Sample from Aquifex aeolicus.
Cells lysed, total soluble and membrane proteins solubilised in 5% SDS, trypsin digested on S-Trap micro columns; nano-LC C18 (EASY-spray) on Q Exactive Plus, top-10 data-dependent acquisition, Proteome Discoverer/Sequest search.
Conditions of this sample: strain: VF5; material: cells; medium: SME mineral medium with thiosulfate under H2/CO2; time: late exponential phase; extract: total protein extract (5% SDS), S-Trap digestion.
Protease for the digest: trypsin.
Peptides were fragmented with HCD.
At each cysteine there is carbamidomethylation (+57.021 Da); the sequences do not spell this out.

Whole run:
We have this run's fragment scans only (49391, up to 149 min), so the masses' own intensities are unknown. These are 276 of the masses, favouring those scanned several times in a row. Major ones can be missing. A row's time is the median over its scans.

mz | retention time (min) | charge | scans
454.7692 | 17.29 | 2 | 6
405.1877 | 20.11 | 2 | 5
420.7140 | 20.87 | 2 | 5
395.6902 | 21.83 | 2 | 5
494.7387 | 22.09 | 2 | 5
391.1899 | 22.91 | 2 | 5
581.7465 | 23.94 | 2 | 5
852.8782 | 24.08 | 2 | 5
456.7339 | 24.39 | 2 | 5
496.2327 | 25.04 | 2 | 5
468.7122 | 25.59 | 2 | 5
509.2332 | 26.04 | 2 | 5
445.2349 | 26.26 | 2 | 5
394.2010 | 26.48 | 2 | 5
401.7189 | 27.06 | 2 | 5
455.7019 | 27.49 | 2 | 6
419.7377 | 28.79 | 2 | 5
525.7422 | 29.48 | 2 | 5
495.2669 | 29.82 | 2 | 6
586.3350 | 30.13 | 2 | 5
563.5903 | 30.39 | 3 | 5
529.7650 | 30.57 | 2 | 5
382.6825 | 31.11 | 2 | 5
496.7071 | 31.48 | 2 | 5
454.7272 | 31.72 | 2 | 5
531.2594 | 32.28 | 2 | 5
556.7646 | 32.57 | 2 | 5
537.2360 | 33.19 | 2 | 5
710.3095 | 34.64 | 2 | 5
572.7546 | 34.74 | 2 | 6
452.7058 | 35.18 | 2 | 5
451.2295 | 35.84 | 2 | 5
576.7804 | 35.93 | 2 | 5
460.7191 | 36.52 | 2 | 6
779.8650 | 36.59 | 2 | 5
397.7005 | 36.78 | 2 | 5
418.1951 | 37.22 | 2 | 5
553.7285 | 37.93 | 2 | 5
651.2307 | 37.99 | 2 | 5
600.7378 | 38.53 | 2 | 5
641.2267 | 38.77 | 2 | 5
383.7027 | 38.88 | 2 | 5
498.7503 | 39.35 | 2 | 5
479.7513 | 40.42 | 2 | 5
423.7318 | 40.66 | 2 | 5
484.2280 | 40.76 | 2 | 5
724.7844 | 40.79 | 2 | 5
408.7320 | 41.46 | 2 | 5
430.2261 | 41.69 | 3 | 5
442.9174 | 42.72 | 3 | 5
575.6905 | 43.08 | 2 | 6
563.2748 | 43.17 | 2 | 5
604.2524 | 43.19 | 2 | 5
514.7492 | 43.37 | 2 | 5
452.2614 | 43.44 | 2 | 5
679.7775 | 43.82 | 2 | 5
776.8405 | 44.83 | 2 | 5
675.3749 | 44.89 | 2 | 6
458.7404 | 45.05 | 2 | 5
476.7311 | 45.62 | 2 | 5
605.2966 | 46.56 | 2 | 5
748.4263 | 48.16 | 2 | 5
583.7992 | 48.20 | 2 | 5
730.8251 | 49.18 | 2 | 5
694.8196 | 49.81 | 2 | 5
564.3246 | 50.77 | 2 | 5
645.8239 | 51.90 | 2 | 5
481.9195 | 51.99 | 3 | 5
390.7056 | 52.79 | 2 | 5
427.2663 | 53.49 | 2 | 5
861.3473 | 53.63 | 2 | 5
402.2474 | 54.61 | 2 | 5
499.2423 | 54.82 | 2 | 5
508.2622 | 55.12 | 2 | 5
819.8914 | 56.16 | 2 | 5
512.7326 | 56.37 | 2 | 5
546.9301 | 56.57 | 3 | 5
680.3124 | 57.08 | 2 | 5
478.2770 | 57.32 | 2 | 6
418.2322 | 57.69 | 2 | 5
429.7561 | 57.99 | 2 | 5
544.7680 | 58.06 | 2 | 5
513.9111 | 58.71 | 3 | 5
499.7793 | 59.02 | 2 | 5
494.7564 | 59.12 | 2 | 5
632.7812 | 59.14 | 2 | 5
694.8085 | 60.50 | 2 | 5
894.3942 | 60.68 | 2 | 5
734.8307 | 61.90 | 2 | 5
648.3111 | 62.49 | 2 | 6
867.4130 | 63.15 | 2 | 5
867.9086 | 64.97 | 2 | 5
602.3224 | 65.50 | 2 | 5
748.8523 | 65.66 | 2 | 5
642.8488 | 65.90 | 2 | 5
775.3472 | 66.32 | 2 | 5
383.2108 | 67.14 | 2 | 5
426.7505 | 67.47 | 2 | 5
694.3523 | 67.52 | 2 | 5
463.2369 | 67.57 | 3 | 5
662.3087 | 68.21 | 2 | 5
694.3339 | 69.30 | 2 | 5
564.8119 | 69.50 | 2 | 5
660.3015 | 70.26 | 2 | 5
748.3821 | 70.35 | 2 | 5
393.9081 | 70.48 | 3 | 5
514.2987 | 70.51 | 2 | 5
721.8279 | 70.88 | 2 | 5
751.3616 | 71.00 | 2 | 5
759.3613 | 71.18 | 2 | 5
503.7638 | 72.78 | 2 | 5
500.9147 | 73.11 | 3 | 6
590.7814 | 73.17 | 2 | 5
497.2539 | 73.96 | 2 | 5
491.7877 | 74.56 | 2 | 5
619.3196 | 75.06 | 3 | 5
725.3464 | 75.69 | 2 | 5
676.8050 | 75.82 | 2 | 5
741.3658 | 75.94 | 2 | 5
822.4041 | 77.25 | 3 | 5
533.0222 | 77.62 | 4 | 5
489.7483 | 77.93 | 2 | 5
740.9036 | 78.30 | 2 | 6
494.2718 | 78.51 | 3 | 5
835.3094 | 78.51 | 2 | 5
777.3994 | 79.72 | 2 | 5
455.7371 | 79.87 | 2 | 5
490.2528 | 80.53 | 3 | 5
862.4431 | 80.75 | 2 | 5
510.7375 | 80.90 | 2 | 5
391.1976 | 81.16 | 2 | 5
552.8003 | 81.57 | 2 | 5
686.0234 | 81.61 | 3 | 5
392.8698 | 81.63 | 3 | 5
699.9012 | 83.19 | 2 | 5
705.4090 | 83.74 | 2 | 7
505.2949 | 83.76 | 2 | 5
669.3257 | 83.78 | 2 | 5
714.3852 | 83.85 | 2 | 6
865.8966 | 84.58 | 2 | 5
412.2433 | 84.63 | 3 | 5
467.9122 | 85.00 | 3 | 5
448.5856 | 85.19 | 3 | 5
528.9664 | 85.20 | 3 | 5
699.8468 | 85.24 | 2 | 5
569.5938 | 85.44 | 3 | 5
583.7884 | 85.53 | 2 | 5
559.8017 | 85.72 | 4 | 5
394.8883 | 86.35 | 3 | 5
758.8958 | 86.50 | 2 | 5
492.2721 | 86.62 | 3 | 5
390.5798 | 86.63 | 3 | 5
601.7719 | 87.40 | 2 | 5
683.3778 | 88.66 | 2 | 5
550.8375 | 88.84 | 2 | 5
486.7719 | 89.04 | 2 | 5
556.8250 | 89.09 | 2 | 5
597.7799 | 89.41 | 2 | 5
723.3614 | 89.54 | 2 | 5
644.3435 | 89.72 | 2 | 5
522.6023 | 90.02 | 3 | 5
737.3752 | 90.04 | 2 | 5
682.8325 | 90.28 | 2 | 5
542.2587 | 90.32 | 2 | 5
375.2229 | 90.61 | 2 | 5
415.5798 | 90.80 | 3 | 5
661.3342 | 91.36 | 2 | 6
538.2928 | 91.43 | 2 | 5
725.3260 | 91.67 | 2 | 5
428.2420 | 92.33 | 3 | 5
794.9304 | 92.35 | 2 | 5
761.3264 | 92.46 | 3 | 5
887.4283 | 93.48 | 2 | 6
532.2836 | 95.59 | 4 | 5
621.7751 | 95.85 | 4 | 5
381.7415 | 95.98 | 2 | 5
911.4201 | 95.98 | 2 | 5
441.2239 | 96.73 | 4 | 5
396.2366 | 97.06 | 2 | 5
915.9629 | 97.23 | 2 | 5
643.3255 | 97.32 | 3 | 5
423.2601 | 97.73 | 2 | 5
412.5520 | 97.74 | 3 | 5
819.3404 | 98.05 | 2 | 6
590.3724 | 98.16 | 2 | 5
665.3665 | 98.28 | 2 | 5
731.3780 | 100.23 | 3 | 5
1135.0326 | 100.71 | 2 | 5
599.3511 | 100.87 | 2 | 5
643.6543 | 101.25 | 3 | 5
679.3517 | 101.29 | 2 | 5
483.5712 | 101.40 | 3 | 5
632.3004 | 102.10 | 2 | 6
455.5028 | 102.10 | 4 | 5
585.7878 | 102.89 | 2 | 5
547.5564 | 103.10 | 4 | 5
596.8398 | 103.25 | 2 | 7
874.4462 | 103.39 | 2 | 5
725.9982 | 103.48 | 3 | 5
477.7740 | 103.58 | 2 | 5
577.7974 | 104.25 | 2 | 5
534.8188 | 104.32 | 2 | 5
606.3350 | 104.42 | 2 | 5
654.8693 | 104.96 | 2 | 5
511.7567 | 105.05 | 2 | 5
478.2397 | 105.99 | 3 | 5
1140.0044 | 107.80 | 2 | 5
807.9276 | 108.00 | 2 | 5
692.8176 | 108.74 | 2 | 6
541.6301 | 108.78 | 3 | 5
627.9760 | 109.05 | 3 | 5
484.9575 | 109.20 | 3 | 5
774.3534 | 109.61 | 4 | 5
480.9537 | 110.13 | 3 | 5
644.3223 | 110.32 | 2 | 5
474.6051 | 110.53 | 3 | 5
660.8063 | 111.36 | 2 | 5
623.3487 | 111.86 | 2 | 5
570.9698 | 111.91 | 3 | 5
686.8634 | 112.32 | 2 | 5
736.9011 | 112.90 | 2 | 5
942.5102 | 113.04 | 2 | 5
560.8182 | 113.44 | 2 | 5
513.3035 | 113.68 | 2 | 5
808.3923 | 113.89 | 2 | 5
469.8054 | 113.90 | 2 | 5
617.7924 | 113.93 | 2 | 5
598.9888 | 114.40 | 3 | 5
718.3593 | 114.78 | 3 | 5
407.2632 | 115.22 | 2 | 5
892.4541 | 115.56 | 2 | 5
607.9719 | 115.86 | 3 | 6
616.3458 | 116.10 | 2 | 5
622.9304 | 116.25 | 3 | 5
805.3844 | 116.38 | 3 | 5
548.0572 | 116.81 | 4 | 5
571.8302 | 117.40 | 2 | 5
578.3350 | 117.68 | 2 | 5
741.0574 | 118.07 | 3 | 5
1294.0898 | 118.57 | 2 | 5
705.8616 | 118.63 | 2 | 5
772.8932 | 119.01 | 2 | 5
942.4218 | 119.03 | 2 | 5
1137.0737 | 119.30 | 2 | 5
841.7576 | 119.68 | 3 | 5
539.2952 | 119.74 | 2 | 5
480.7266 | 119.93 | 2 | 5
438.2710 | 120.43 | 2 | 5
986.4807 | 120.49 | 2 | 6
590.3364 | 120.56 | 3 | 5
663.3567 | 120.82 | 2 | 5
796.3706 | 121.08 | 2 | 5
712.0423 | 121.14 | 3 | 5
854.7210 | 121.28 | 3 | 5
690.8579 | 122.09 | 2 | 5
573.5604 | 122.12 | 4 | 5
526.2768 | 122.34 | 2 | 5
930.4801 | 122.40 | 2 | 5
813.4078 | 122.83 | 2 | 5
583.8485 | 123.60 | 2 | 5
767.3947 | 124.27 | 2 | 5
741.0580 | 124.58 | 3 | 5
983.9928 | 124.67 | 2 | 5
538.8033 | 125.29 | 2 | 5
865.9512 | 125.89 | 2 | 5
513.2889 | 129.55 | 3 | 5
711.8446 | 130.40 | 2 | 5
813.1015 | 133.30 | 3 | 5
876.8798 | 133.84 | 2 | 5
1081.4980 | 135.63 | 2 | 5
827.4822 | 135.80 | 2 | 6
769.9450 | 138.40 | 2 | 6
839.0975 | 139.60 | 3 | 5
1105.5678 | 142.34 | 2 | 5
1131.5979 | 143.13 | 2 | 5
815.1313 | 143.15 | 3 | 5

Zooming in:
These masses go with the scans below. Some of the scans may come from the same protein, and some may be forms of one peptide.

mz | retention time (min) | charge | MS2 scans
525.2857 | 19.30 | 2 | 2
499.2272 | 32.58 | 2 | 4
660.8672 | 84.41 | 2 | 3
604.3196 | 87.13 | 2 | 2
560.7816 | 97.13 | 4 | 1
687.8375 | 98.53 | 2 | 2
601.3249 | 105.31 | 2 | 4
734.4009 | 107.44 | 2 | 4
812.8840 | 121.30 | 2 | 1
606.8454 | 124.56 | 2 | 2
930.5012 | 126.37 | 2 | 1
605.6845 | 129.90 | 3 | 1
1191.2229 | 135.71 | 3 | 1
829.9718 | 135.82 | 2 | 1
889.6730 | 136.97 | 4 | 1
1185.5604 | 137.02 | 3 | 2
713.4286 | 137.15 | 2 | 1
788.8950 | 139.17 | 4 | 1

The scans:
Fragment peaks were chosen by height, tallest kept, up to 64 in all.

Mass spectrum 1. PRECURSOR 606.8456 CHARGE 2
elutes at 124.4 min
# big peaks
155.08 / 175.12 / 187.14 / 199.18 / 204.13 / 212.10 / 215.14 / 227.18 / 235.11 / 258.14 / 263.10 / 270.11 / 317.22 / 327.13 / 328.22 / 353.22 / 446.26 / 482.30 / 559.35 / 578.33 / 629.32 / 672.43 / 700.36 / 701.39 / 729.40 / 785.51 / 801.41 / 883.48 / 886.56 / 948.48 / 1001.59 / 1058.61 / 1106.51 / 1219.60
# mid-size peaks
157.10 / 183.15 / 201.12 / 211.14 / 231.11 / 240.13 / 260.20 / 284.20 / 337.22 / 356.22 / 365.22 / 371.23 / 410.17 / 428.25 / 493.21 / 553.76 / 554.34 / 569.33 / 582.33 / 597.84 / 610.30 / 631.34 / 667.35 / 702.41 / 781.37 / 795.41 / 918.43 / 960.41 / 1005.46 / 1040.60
Likeliest peptide: GPGDTILIELGK (very strong)
Protein: Glutamate synthase [NADPH] large chain (gltB, O67512)
Ion assignments: y10 (1058.61), y6 (672.43), b2 (155.08), b4 (327.13), y8 (886.56), y4 (446.26), y3 (317.22), y2 (204.13), y7 (785.51), int(PGD) (270.11), y5 (559.35), b3 (212.10), y11²⁺ (578.33), int(TIL) (328.22), y9 (1001.59), p-H2O²⁺ (597.84), y4-H2O (428.25), b5-H2O (410.17), int(LIE) (356.22), y10-H2O (1040.60), y11-H2O²⁺ (569.33)

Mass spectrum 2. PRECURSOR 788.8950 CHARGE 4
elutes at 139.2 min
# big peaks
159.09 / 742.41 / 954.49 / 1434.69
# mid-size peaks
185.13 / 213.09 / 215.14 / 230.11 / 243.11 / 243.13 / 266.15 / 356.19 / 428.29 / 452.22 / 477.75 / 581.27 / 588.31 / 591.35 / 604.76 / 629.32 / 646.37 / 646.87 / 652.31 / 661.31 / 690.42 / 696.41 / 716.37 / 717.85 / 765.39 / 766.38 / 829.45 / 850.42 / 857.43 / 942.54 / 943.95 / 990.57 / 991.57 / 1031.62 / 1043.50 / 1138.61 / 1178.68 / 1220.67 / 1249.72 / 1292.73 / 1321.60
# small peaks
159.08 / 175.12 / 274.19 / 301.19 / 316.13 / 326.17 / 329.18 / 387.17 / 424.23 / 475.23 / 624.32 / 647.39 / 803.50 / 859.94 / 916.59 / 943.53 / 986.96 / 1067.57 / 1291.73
Likeliest peptide: GYKPEHAMYMLIPPAWEAIPDLPEEVR (very strong)
Protein: Glutamate synthase [NADPH] large chain (gltB, O67512)
Ion assignments: y8 (954.49), b12 (1434.69), y6 (742.41), Imm-W (159.09), int(PPA) (266.15), b12²⁺ (717.85), int(PPAWE) (581.27), y5 (629.32), int(PPAWEA) (652.31), y8²⁺ (477.75), b11²⁺ (661.31), b15²⁺ (850.42), int(PD) (213.09), b18²⁺ (1043.50), b10²⁺ (604.76), y7 (857.43), b11 (1321.60), b13²⁺ (766.38), int(AI) (185.13), y10 (1138.61), y15²⁺ (859.94), int(WE) (316.13), int(IPD) (326.17), y9 (1067.57), y2 (274.19), int(AWE) (387.17), y1 (175.12)

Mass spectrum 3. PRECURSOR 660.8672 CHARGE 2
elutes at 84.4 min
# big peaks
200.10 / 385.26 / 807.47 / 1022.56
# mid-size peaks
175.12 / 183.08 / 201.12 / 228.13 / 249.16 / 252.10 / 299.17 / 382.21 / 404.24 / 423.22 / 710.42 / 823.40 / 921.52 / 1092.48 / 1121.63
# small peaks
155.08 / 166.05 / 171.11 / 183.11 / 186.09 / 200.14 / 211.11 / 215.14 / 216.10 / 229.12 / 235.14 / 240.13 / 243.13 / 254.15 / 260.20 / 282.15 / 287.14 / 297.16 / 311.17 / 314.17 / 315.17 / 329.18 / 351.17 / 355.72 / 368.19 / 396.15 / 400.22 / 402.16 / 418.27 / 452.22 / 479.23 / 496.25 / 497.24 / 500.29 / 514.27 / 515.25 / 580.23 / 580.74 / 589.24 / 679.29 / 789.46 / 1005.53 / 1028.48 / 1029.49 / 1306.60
Likeliest peptide: AQVTNPPIDPIR (very strong)
Protein: Glutamate synthase [NADPH] large chain (gltB, O67512)
Ion assignments: y7 (807.47), b2 (200.10), y3 (385.26), y9 (1022.56), y7²⁺ (404.24), y8 (921.52), y10 (1121.63), y6 (710.42), b3 (299.17), b2-NH3 (183.08), b4-H2O (382.21), y1 (175.12), int(PPID) (423.22), int(QV) (228.13), int(VT) (201.12), b5-H2O (496.25), int(VTN-H2O) (297.16), b4 (400.22), int(VT-H2O) (183.11), int(VTN) (315.17), b5 (514.27), y6²⁺ (355.72), int(QVT-H2O) (311.17), int(QV-CO) (200.14), int(TN) (216.10), y4 (500.29), int(ID) (229.12), b3-NH3 (282.15), y7-H2O (789.46), y9-NH3 (1005.53), int(QVT) (329.18)

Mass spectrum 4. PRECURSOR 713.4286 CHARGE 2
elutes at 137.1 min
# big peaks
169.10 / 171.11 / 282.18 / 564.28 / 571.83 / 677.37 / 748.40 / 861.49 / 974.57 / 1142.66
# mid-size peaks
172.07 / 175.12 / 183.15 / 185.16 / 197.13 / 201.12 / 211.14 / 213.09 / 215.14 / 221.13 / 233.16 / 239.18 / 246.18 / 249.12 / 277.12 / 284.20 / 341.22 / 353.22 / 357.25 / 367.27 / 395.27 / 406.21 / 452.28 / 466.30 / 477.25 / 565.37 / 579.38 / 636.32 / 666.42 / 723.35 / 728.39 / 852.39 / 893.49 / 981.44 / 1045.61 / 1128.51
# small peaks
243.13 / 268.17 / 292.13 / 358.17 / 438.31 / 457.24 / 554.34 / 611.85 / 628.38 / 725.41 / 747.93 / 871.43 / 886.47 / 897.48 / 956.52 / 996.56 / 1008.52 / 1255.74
Likeliest peptide: VAIPALLALSACVK (very strong)
Protein: Glutamate synthase [NADPH] large chain (gltB, O67512)
Ion assignments: y11 (1142.66), y7 (748.40), y8 (861.49), b2 (171.11), int(AIP) (282.18), int(PA) (169.10), y6 (677.37), y9 (974.57), y11²⁺ (571.83), y5 (564.28), int(PALLA) (466.30), y10 (1045.61), int(IPAL) (395.27), y4 (477.25), b3 (284.20), int(PALLAL) (579.38), y3 (406.21), y2 (246.18), int(AIPA) (353.22), b6 (565.37), int(IP-CO) (183.15), b5 (452.28), int(IP) (211.14), int(LS) (201.12), y12²⁺ (628.38), y12 (1255.74)

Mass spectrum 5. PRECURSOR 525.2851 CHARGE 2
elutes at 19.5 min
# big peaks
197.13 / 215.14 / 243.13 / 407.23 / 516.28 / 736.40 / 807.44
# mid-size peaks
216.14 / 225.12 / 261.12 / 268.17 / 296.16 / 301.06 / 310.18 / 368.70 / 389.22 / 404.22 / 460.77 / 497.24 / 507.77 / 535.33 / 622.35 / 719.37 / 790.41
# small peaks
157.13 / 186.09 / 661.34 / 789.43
Likeliest peptide: ELANSKPYK (very strong)
Protein: Glutamate synthase [NADPH] large chain (gltB, O67512)
Ion assignments: a2 (215.14), y7 (807.44), y3 (407.23), y6 (736.40), p-H2O²⁺ (516.28), b2 (243.13), y7²⁺ (404.22), y5 (622.35), b2-H2O (225.12), int(SK) (216.14), y7-NH3 (790.41), y6²⁺ (368.70), y2 (310.18), y4 (535.33), int(PY) (261.12), b3-H2O (296.16), y8²⁺ (460.77), y6-NH3 (719.37), y4²⁺ (268.17), y3-H2O (389.22), b5-H2O (497.24), y7-H2O (789.43), int(AN) (186.09)

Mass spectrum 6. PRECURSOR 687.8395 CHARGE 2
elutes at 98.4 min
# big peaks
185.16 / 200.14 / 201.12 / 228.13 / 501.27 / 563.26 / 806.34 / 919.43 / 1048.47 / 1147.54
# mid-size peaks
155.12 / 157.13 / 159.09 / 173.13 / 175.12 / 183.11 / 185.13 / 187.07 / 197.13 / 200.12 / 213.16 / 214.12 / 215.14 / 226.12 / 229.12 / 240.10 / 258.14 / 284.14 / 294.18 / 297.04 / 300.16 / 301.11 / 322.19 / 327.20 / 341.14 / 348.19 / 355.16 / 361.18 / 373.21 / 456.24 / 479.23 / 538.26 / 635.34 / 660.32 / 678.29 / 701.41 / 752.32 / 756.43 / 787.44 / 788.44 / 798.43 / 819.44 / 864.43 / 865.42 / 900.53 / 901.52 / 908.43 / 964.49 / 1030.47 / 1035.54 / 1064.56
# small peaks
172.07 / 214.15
Likeliest peptide: NIVELQDMAGER (very strong)
Protein: Glutamate synthase [NADPH] large chain (gltB, O67512)
Ion assignments: a2 (200.14), y10 (1147.54), y9 (1048.47), b2 (228.13), y8 (919.43), y7 (806.34), int(VE-CO) (201.12), int(IV-CO) (185.16), y5 (563.26), y6 (678.29), int(VE) (229.12), b3 (327.20), int(IV) (213.16), y1 (175.12), b4 (456.24), y3 (361.18), y9-H2O (1030.47), int(GE) (187.07)

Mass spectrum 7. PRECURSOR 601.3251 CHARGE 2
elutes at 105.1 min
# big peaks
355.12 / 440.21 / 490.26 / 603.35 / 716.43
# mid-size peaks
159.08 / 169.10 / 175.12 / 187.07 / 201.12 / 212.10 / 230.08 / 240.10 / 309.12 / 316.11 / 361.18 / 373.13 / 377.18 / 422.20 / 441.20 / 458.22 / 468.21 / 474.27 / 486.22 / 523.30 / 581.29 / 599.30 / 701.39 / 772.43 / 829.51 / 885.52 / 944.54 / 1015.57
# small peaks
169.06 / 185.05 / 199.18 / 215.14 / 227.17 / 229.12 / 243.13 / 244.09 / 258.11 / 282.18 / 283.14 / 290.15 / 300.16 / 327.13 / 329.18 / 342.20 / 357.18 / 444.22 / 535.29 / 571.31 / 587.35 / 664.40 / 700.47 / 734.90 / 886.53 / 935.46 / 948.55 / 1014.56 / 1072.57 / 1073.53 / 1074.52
Likeliest peptide: EGADIIILSDR (very strong)
Protein: Glutamate synthase [NADPH] large chain (gltB, O67512)
Ion assignments: y6 (716.43), y5 (603.35), b4-H2O (355.12), y4 (490.26), y1 (175.12), y8 (944.54), b2 (187.07), b5-H2O (468.21), y7 (829.51), y3 (377.18), b4 (373.13), a5 (458.22), b5 (486.22), y9 (1015.57), b6-H2O (581.29), a2 (159.08), int(LS) (201.12), b3-H2O (240.10), b6 (599.30), b3 (258.11), b2-H2O (169.06), int(ADI) (300.16), int(GAD) (244.09), y2 (290.15), int(II-CO) (199.18), int(II) (227.17), int(GADI) (357.18), int(DI) (229.12), a6 (571.31), int(DII) (342.20)

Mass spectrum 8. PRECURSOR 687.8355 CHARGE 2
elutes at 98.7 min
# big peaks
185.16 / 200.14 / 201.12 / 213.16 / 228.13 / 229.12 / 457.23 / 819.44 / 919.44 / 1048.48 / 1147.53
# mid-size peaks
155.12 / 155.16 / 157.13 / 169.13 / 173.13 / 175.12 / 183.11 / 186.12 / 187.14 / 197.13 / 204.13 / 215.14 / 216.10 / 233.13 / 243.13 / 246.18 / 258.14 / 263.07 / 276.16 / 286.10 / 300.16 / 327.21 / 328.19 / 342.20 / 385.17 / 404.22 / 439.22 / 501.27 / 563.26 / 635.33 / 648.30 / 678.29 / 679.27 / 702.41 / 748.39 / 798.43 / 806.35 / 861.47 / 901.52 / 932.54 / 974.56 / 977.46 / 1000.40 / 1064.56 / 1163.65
The same precursor as scan 6 and at about the same time. Recurring here: scan 6's b3, y1, y5, y6, y7, y8, y9 and y10.
Likeliest peptide: NIVELQDMAGER (very strong)
Protein: Glutamate synthase [NADPH] large chain (gltB, O67512)
Ion assignments: a2 (200.14), b2 (228.13), y10 (1147.53), y9 (1048.48), y8 (919.44), y7 (806.35), y1 (175.12), b3 (327.21), y6 (678.29), int(IVE) (342.20), y5 (563.26), b4-NH3 (439.22)

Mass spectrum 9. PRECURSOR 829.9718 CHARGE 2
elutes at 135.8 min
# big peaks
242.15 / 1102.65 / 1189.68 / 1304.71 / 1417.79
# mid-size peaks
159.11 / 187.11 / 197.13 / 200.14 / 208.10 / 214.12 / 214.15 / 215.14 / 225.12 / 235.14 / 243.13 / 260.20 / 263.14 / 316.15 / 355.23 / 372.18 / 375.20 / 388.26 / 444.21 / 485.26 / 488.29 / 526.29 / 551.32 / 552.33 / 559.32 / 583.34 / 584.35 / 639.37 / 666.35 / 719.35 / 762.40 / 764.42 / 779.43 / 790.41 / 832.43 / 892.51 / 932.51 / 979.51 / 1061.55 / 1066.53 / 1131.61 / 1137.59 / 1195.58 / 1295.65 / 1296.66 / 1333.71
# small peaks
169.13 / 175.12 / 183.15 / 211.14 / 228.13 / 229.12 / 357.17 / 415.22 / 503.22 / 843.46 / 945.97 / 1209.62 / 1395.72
Likeliest peptide: LQIDSPILLDYQLK (very strong)
Protein: Glutamate synthase [NADPH] large chain (gltB, O67512)
Ion assignments: b2 (242.15), y12 (1417.79), y9 (1102.65), y11 (1304.71), y10 (1189.68), b2-NH3 (225.12), y7 (892.51), y4 (551.32), y5 (666.35), y6-NH3 (762.40), y6 (779.43), a2 (214.15), y13-H2O²⁺ (764.42), b3 (355.23), y2 (260.20), int(QIDS) (444.21), int(IDS) (316.15), y3 (388.26), int(ID) (229.12), int(PI) (211.14), int(PI-CO) (183.15), int(QID) (357.17)

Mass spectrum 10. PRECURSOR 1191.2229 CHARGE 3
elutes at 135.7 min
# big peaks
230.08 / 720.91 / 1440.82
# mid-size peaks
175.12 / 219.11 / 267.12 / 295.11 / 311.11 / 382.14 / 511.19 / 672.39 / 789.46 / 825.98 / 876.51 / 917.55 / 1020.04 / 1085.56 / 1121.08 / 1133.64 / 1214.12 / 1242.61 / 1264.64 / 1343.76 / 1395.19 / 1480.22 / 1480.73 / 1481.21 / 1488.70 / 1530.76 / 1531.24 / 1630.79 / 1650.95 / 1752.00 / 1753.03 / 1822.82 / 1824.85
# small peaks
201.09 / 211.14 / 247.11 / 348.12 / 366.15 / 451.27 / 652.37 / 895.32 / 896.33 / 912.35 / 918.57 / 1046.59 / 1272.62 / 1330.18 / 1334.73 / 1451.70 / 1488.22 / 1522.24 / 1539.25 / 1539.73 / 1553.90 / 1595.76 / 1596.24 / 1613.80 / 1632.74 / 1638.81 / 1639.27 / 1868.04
Likeliest peptide: YM[Oxidation]AETGNEMTWAMGDDTPLPPLSEKPQLLYR with an M+1 precursor (very strong)
Protein: Glutamate synthase [NADPH] large chain (gltB, O67512)
Ion assignments: y12²⁺ (720.91), y12 (1440.82), y6 (789.46), b2 (311.11), y26²⁺ 13C (1480.73), y14 (1650.95), b3 (382.14), y11 (1343.76), y29²⁺ (1630.79), y27²⁺ (1530.76), y19²⁺ (1085.56), y20²⁺ (1121.08), y14²⁺ (825.98), y18²⁺ (1020.04), y11²⁺ (672.39), y15 (1752.00), y1 (175.12), y15²⁺ (876.51), y21²⁺ (1214.12), y22²⁺ (1264.64), y9 (1133.64), b4 (511.19), y7 (917.55), y26²⁺ (1480.22), b2-CH4SO (247.11), int(PL) (211.14), y23²⁺ (1330.18), b8 (912.35), y25²⁺ (1451.70), y3 (451.27), y13 (1553.90), y27-NH3²⁺ (1522.24), y8 (1046.59), b8-NH3 (895.32), int(M[Oxidation]AE) (348.12), int(AE) (201.09)

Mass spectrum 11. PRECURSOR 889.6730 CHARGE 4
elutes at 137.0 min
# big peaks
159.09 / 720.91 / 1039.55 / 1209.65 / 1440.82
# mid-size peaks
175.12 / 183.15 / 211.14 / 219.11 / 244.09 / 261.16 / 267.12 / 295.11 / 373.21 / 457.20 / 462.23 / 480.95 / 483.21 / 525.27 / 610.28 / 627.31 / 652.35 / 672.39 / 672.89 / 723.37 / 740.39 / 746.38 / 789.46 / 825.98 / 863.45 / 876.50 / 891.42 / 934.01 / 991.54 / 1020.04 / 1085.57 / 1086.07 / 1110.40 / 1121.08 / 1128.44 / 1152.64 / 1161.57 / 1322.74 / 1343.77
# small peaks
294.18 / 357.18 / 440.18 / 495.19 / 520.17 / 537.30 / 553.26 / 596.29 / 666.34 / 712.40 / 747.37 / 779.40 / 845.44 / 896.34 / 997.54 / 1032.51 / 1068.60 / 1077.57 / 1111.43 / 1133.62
Likeliest peptide: YMAETGNEMTWAMGDDTPLPPLSEKPQLLYR with an M+1 precursor (very strong)
Protein: Glutamate synthase [NADPH] large chain (gltB, O67512)
Ion assignments: y12²⁺ (720.91), Imm-W (159.09), y12 (1440.82), y14²⁺ (825.98), y18²⁺ (1020.04), y19²⁺ 13C (1086.07), y6 (789.46), a2 (267.12), y12³⁺ (480.95), y11 (1343.77), b2 (295.11), y19²⁺ (1085.57), y15²⁺ (876.50), int(PL-CO) (183.15), y20²⁺ (1121.08), y17²⁺ (991.54), y16²⁺ (934.01), y11²⁺ 13C (672.89), int(PL) (211.14), b10 (1128.44), y11²⁺ (672.39), y1 (175.12), int(NE) (244.09), b8 (896.34), y9 (1133.62), y12-NH3²⁺ (712.40), b4 (495.19)

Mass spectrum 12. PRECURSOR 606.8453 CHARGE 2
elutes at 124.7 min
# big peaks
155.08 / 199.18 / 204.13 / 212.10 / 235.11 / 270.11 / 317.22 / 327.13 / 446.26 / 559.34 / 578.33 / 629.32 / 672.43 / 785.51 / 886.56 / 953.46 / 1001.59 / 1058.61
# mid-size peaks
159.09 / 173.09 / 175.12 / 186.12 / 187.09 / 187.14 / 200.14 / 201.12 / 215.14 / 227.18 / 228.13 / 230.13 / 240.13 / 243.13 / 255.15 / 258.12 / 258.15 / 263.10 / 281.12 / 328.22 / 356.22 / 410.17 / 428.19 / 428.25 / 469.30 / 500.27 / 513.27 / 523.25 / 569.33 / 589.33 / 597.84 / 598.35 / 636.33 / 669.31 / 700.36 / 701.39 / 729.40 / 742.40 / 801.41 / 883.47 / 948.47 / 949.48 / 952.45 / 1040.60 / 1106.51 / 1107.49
Same precursor as scan 1 and at about the same time. Recurring here: scan 1's y4, y5, y6, y7, y8, y9, y10 and y11²⁺.
Likeliest peptide: GPGDTILIELGK (very strong)
Protein: Glutamate synthase [NADPH] large chain (gltB, O67512)
Ion assignments: y10 (1058.61), y6 (672.43), b4 (327.13), b2 (155.08), y4 (446.26), y8 (886.56), y3 (317.22), y7 (785.51), y2 (204.13), y5 (559.34), int(PGD) (270.11), b3 (212.10), y11²⁺ (578.33), int(IL-CO) (199.18), y9 (1001.59), int(TI) (215.14), p-H2O²⁺ (597.84), y4-H2O (428.25), b5-H2O (410.17), int(LIE) (356.22), int(IL) (227.18), b6-H2O (523.25), int(TIL) (328.22), y10-H2O (1040.60), y11-H2O²⁺ (569.33), int(TI-CO) (187.14), y2-H2O (186.12), b7-H2O (636.33), int(IE) (243.13), int(ILIE) (469.30)

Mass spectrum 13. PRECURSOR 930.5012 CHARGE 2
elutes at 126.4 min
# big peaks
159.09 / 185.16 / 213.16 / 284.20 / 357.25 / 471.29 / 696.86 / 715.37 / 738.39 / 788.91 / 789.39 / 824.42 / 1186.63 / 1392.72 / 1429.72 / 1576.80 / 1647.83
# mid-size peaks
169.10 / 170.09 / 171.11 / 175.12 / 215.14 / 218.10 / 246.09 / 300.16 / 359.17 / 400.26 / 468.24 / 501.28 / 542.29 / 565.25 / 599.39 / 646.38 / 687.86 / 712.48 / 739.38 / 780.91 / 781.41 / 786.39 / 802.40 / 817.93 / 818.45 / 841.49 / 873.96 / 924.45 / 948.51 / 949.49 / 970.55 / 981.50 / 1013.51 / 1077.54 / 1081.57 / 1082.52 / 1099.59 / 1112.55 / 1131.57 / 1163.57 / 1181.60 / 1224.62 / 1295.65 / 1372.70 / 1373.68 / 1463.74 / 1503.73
Likeliest peptide: LVAFGWSEEEIKNPIK (very strong)
Protein: Glutamate synthase [NADPH] large chain (gltB, O67512)
Ion assignments: b2 (213.16), y10 (1186.63), y12 (1429.72), y14²⁺ (824.42), b3 (284.20), a2 (185.16), y12²⁺ (715.37), y13 (1576.80), y13²⁺ (788.91), y4 (471.29), y14 (1647.83), Imm-W (159.09), y3 (357.25), y5 (599.39), y11 (1372.70), y6 (712.48), int(VA) (171.11), y8 (970.55), y9 (1099.59), b13 (1503.73), y9-H2O (1081.57), y15²⁺ (873.96)

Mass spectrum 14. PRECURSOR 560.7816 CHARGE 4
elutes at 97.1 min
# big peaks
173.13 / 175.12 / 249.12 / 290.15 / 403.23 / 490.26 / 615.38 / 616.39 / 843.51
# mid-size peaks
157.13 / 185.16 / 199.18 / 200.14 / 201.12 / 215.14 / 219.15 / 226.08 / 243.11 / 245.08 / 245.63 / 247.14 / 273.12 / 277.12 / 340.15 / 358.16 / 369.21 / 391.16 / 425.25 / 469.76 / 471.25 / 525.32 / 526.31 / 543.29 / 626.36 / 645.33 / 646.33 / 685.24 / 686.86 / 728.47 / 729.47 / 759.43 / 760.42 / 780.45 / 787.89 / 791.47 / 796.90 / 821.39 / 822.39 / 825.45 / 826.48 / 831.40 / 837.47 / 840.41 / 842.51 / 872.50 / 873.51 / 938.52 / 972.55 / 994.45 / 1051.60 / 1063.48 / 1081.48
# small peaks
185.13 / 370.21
Likeliest peptide: EDLIKPLVSHEESDSASLDR (very strong)
Protein: Glutamate synthase [NADPH] large chain (gltB, O67512)
Ion assignments: y4 (490.26), y3 (403.23), y1 (175.12), y2 (290.15), b15-H2O²⁺ (831.40), b3 (358.16), b14-H2O²⁺ (787.89), b14²⁺ (796.90), b2 (245.08), b12-H2O²⁺ (686.86), y15²⁺ (821.39), y4²⁺ (245.63), b15²⁺ (840.41), y5-H2O (543.29), y2-NH3 (273.12), b3-H2O (340.15), b7-H2O (791.47), b4 (471.25)
Likely also present: FENIGAQLVK, 2+, precursor 559.81. Ions: b2 (277.12), b3 (391.16), y6 (615.38), y7 (728.47), y8 (842.51)

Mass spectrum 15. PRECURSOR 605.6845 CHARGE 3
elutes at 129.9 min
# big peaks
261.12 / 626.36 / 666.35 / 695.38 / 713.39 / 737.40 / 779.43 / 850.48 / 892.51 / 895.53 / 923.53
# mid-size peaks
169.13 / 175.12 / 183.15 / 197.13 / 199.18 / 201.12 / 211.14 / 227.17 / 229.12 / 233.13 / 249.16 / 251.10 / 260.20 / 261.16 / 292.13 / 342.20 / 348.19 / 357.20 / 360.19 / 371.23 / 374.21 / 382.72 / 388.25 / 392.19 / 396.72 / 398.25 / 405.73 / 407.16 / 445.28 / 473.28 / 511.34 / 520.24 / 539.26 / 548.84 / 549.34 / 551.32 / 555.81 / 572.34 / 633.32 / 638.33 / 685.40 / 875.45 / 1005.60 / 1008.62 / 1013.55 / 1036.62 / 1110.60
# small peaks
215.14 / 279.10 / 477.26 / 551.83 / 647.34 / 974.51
Compared with scan 9, this peptide measures about 156.10 Da heavier. The peaks in common include that scan's y2, y3, y4, y5, y6 and y7. Moved by the same mass: that scan's b2 to 398.25 (b3 here), b3 to 511.34 (b4 here).
Likeliest peptide: RLQIDSPILLDYQLK (very strong)
Protein: Glutamate synthase [NADPH] large chain (gltB, O67512)
Ion assignments: b6 (713.39), b8 (923.53), y6 (779.43), y7 (892.51), y5 (666.35), b6-H2O (695.38), b5 (626.36), a8 (895.53), y4 (551.32), b9 (1036.62), int(PI-CO) (183.15), b3 (398.25), b6-H2O²⁺ (348.19), int(LDYQ) (520.24), int(YQ) (292.13), int(IL-CO) (199.18), y2 (260.20), y8 (1005.60), int(DYQ) (407.16), b6²⁺ (357.20), int(DY-CO) (251.10), a9 (1008.62), int(LLD) (342.20), b7²⁺ (405.73), b4 (511.34), int(PI) (211.14), int(ID-CO) (201.12), y3-NH3 (371.23), int(ID) (229.12), y3 (388.25), b7-H2O²⁺ (396.72), int(IL) (227.17), a6 (685.40), int(DY) (279.10), y9²⁺ (551.83)

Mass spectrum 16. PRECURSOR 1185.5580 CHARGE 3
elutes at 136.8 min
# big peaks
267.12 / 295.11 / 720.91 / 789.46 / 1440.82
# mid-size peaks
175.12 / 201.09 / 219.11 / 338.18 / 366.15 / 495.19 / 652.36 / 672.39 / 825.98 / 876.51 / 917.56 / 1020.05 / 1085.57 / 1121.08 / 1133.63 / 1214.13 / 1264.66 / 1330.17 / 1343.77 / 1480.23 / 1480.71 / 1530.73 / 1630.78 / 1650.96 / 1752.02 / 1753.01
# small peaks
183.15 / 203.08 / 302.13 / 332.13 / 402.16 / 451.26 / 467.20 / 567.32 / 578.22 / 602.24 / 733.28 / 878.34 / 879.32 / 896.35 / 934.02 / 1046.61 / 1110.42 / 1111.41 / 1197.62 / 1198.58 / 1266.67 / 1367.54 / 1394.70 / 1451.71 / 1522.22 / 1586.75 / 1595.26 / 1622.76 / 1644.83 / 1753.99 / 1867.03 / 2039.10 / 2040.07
Likeliest peptide: YMAETGNEMTWAMGDDTPLPPLSEKPQLLYR (very strong)
Protein: Glutamate synthase [NADPH] large chain (gltB, O67512)
Ion assignments: y12²⁺ (720.91), y12 (1440.82), a2 (267.12), y6 (789.46), b2 (295.11), y14 (1650.96), y11 (1343.77), b3 (366.15), y20²⁺ (1121.08), y27²⁺ (1530.73), y21²⁺ (1214.13), y14²⁺ (825.98), y22²⁺ (1264.66), y29²⁺ (1630.78), y11²⁺ (672.39), y18²⁺ (1020.05), y19²⁺ (1085.57), int(PPLSEK) (652.36), y26²⁺ (1480.23), y23²⁺ (1330.17), y7 (917.56), y9 (1133.63), y15²⁺ (876.51), y15 13C (1753.01), y1 (175.12), y15 (1752.02), b4 (495.19), int(AE) (201.09), y2 (338.18), b8 (896.35), a4 (467.20), b8-NH3 (879.32), y24²⁺ (1394.70), y18 (2039.10), int(AET) (302.13), int(MAE) (332.13), y8 (1046.61), y25²⁺ (1451.71), y28²⁺ (1595.26), int(ETGN) (402.16), y16 (1867.03), y28-NH3²⁺ (1586.75), y3 (451.26), y16²⁺ (934.02), b8-H2O (878.34), y27-NH3²⁺ (1522.22), y9²⁺ (567.32), b10-H2O (1110.42), int(MA) (203.08), b12-H2O (1367.54), b10-NH3 (1111.41), b5-H2O (578.22)

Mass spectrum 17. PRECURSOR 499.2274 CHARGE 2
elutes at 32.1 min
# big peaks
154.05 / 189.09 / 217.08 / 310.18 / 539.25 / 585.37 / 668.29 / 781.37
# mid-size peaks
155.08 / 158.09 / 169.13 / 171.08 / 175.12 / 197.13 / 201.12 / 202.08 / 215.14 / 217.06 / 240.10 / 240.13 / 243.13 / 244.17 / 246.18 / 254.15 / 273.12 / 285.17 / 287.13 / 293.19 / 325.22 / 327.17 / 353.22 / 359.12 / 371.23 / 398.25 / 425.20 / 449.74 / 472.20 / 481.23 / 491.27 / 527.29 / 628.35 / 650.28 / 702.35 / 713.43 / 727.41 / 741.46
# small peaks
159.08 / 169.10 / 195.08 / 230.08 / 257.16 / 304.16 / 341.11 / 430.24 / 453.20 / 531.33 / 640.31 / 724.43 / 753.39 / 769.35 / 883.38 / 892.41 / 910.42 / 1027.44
Likeliest peptide: SEIENDYK (very strong)
Protein: Glutamate synthase [NADPH] large chain (gltB, O67512)
Ion assignments: a2 (189.09), y6 (781.37), b2 (217.08), y5 (668.29), y2 (310.18), y4 (539.25), int(EI) (243.13), int(IEND) (472.20), y5-H2O (650.28), int(EI-CO) (215.14), int(END) (359.12), y3 (425.20), int(ND-CO) (202.08), y7-H2O (892.41), int(ND) (230.08), y7 (910.42), int(END-H2O) (341.11)

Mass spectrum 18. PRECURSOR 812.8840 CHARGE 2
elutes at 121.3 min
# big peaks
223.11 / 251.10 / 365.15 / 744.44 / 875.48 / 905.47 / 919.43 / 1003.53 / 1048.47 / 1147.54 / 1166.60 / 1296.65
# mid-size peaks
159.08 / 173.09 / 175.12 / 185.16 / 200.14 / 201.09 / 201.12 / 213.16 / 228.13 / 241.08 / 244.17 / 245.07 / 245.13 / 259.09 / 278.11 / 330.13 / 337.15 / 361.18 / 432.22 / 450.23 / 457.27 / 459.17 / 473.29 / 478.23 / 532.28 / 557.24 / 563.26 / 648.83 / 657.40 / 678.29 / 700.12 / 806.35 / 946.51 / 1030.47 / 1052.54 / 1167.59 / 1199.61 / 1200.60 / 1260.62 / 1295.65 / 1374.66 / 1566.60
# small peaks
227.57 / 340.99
Relative to scan 6, the neutral mass is about 250.09 Da heavier. The peaks in common include that scan's y1, y3, y5, y6, y7, y8, y9 and y10. Moved by the same mass: that scan's b2 to 478.23 (b4 here).
Likeliest peptide: SYNIVELQDMAGER (very strong)
Protein: Glutamate synthase [NADPH] large chain (gltB, O67512)
Ion assignments: y10 (1147.54), b3 (365.15), y9 (1048.47), y8 (919.43), b2 (251.10), a2 (223.11), y7 (806.35), y6 (678.29), y1 (175.12), y5 (563.26), b4 (478.23), a4 (450.23), int(NI) (228.13), y11 (1260.62), int(NI-CO) (200.14), int(IV-CO) (185.16), a3 (337.15), y3 (361.18), y9-H2O (1030.47), y12 (1374.66), y4 (432.22), int(IV) (213.16), int(YN) (278.11)
Likely also present: AEEEYGAMSAIAGAVR, 2+, precursor 812.89. Ions: b2 (201.09), y5 (473.29), y7 (657.40), y8 (744.44), y9 (875.48), y10 (946.51), y11 (1003.53), y12 (1166.60)

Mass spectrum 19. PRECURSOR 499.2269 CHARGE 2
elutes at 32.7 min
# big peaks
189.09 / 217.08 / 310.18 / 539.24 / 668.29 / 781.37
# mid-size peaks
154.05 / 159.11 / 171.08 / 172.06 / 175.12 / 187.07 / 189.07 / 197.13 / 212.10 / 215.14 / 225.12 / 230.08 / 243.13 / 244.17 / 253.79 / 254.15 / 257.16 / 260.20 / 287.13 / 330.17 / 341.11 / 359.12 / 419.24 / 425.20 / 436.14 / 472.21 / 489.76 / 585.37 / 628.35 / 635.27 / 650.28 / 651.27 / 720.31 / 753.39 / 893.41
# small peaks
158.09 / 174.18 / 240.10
Same precursor as scan 17. Recurring here: that scan's b2, y2, y3, y4, y5 and y6.
Likeliest peptide: SEIENDYK (very strong)
Protein: Glutamate synthase [NADPH] large chain (gltB, O67512)
Ion assignments: a2 (189.09), y6 (781.37), b2 (217.08), y2 (310.18), y5 (668.29), y4 (539.24), int(EI) (243.13), int(IEND) (472.21), int(EI-CO) (215.14), y5-H2O (650.28), y3 (425.20), int(EI-H2O) (225.12), b3 (330.17), int(END) (359.12), int(END-H2O) (341.11), int(ND) (230.08)

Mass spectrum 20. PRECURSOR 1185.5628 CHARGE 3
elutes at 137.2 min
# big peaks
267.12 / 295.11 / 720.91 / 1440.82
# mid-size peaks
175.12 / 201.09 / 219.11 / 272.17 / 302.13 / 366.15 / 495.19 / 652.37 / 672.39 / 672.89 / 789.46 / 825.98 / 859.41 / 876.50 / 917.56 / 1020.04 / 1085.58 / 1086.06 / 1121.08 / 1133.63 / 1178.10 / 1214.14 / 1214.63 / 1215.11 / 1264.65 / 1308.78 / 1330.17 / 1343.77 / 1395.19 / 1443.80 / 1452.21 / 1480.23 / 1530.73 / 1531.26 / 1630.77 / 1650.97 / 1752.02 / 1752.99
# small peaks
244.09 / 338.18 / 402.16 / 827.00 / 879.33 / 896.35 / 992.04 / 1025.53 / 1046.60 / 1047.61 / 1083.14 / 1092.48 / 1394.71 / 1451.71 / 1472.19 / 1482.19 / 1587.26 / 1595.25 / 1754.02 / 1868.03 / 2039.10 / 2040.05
The same precursor as scan 16 and at about the same time. The peaks in common include that scan's y22²⁺, y23²⁺, y24²⁺, y25²⁺, y26²⁺, y27²⁺, y28²⁺ and y29²⁺.
Likeliest peptide: YMAETGNEMTWAMGDDTPLPPLSEKPQLLYR (very strong)
Protein: Glutamate synthase [NADPH] large chain (gltB, O67512)
Ion assignments: y12²⁺ (720.91), y12 (1440.82), a2 (267.12), b2 (295.11), y6 (789.46), y14 (1650.97), y20²⁺ (1121.08), b3 (366.15), y22²⁺ (1264.65), y11 (1343.77), y27²⁺ (1530.73), y15²⁺ (876.50), y21²⁺ (1214.14), y26²⁺ (1480.23), y23²⁺ (1330.17), y19²⁺ (1085.58), y9 (1133.63), y14²⁺ (825.98), y1 (175.12), int(PPLSEK) (652.37), y11²⁺ 13C (672.89), y11²⁺ (672.39), y7 (917.56), y18²⁺ (1020.04), y29²⁺ (1630.77), y25²⁺ 13C (1452.21), y15 (1752.02), int(AE) (201.09), b4 (495.19), int(AET) (302.13), y2 (338.18), y28²⁺ (1595.25), b8 (896.35), y18 (2039.10), y8 (1046.60), b8-NH3 (879.33), y24²⁺ (1394.71), int(NE) (244.09), y25²⁺ (1451.71), int(ETGN) (402.16)

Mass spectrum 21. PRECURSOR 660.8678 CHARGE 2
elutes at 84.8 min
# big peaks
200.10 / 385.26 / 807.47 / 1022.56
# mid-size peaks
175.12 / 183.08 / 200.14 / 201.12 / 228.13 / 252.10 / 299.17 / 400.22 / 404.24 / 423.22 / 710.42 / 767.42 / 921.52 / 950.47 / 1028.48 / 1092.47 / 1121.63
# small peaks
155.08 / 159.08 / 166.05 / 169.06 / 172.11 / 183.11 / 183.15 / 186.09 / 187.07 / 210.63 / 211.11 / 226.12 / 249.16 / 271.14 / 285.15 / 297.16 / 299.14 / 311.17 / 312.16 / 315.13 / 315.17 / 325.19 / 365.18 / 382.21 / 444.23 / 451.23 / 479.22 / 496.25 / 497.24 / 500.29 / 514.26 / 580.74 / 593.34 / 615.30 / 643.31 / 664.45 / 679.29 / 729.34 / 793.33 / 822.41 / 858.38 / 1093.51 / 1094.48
The same precursor as scan 3 and at about the same time. The peaks in common include scan 3's y3, y4, y6, y7, y7²⁺, y8, y9 and y10.
Likeliest peptide: AQVTNPPIDPIR (very strong)
Protein: Glutamate synthase [NADPH] large chain (gltB, O67512)
Ion assignments: y7 (807.47), b2 (200.10), y3 (385.26), y9 (1022.56), y8 (921.52), y7²⁺ (404.24), b3 (299.17), y10 (1121.63), y6 (710.42), b2-NH3 (183.08), int(QV) (228.13), y1 (175.12), int(PPID) (423.22), int(QV-CO) (200.14), b4 (400.22), int(VT) (201.12), y4 (500.29), b5 (514.26), b4-H2O (382.21), b5-H2O (496.25), int(VTN-H2O) (297.16), int(VTN) (315.17), int(VT-H2O) (183.11), b5-NH3 (497.24), a2 (172.11)

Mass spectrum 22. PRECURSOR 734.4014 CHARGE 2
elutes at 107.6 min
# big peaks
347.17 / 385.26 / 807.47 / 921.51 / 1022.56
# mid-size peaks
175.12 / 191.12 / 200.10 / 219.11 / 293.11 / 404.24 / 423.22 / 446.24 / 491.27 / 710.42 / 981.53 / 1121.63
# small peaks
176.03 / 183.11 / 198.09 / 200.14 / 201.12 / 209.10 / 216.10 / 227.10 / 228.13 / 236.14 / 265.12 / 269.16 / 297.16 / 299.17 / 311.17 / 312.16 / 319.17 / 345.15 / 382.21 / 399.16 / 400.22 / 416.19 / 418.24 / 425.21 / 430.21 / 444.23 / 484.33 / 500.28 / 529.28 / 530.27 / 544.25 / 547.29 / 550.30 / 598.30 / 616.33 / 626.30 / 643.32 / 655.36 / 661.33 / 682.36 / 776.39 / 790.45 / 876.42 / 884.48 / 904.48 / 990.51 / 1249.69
Relative to scan 21, this peptide measures about 147.07 Da heavier. The peaks in common include scan 21's y3, y4, y6, y7, y7²⁺, y8, y9 and y10. Shifted by that mass: that scan's b2 to 347.17 (b3 here), b3 to 446.24 (b4 here), b4 to 547.29 (b5 here), b5 to 661.33 (b6 here).
Likeliest peptide: FAQVTNPPIDPIR (very strong)
Protein: Glutamate synthase [NADPH] large chain (gltB, O67512)
Ion assignments: y7 (807.47), y9 (1022.56), y3 (385.26), b3 (347.17), y8 (921.51), y10 (1121.63), y6 (710.42), b2 (219.11), y7²⁺ (404.24), a2 (191.12), b4 (446.24), int(AQ) (200.10), int(PPID) (423.22), y1 (175.12), int(QV-CO) (200.14), b5-H2O (529.28), a4 (418.24), int(QV) (228.13), y4 (500.28), int(TN) (216.10), y7-NH3 (790.45), int(VT-H2O) (183.11), b6-H2O (643.32), a3 (319.17), b6 (661.33), int(AQV) (299.17), b5 (547.29), int(TN-H2O) (198.09), int(VT) (201.12), y8-NH3 (904.48), y11 (1249.69), int(AQVT) (400.22)

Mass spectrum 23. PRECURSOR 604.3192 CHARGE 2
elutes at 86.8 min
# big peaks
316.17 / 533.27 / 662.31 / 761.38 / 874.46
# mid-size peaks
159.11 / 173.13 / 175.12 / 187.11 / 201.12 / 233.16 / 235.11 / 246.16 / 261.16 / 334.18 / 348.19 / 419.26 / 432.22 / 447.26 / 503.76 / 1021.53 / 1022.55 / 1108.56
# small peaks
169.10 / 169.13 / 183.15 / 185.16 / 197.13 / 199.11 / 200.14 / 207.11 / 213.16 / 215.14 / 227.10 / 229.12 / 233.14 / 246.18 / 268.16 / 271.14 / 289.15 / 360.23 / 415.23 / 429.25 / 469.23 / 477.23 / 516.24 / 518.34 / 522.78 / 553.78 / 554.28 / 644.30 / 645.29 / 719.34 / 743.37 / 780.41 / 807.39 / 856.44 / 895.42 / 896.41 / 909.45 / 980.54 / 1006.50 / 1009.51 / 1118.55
Likeliest peptide: VSFIVETGEAR (very strong)
Protein: Glutamate synthase [NADPH] large chain (gltB, O67512)
Ion assignments: y7 (761.38), y6 (662.31), y8 (874.46), b3-H2O (316.17), y5 (533.27), y9 (1021.53), int(FI-CO) (233.16), y10 (1108.56), b3 (334.18), a4 (419.26), y4 (432.22), b4 (447.26), int(FI) (261.16), y2 (246.16), b2 (187.11), a2 (159.11), int(SFI) (348.19), int(SF) (235.11), int(VE-CO) (201.12), y1 (175.12), int(SF-CO) (207.11), y6-H2O (644.30), int(VE) (229.12), b4-H2O (429.25), b2-H2O (169.10), int(IV-CO) (185.16), int(FIV) (360.23), y7-H2O (743.37), int(IV) (213.16), y8-H2O (856.44), y6-NH3 (645.29), y5-NH3 (516.24)

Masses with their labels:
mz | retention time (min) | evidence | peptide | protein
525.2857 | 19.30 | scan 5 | ELANSKPYK | gltB
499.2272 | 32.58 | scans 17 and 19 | SEIENDYK | gltB
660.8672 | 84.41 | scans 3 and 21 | AQVTNPPIDPIR | gltB
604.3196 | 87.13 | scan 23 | VSFIVETGEAR | gltB
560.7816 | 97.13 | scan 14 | EDLIKPLVSHEESDSASLDR | gltB
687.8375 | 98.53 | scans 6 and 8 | NIVELQDMAGER | gltB
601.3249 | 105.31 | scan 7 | EGADIIILSDR | gltB
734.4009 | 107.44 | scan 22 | FAQVTNPPIDPIR | gltB
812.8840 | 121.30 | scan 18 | SYNIVELQDMAGER | gltB
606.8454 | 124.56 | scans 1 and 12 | GPGDTILIELGK | gltB
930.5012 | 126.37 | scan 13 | LVAFGWSEEEIKNPIK | gltB
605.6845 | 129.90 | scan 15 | RLQIDSPILLDYQLK | gltB
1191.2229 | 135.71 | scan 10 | YM[Oxidation]AETGNEMTWAMGDDTPLPPLSEKPQLLYR with an M+1 precursor | gltB
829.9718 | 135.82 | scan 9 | LQIDSPILLDYQLK | gltB
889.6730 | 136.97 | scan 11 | YMAETGNEMTWAMGDDTPLPPLSEKPQLLYR with an M+1 precursor | gltB
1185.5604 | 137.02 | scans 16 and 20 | YMAETGNEMTWAMGDDTPLPPLSEKPQLLYR | gltB
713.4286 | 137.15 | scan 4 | VAIPALLALSACVK | gltB
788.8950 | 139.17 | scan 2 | GYKPEHAMYMLIPPAWEAIPDLPEEVR | gltB

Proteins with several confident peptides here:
- Scans 1, 2, 3, 4, 5, 6, 7, 8, 9, 10, 11, 12, 13, 14, 15, 16, 17, 18, 19, 20, 21, 22 and 23: 16 peptides of Glutamate synthase [NADPH] large chain (gltB, O67512). These scans cover residues 256-275, 284-310, 382-393, 405-413, 424-431, 445-491, 497-509, 536-550, 572-585, 621-631, 638-651 and 662-672 of its 1493 residues.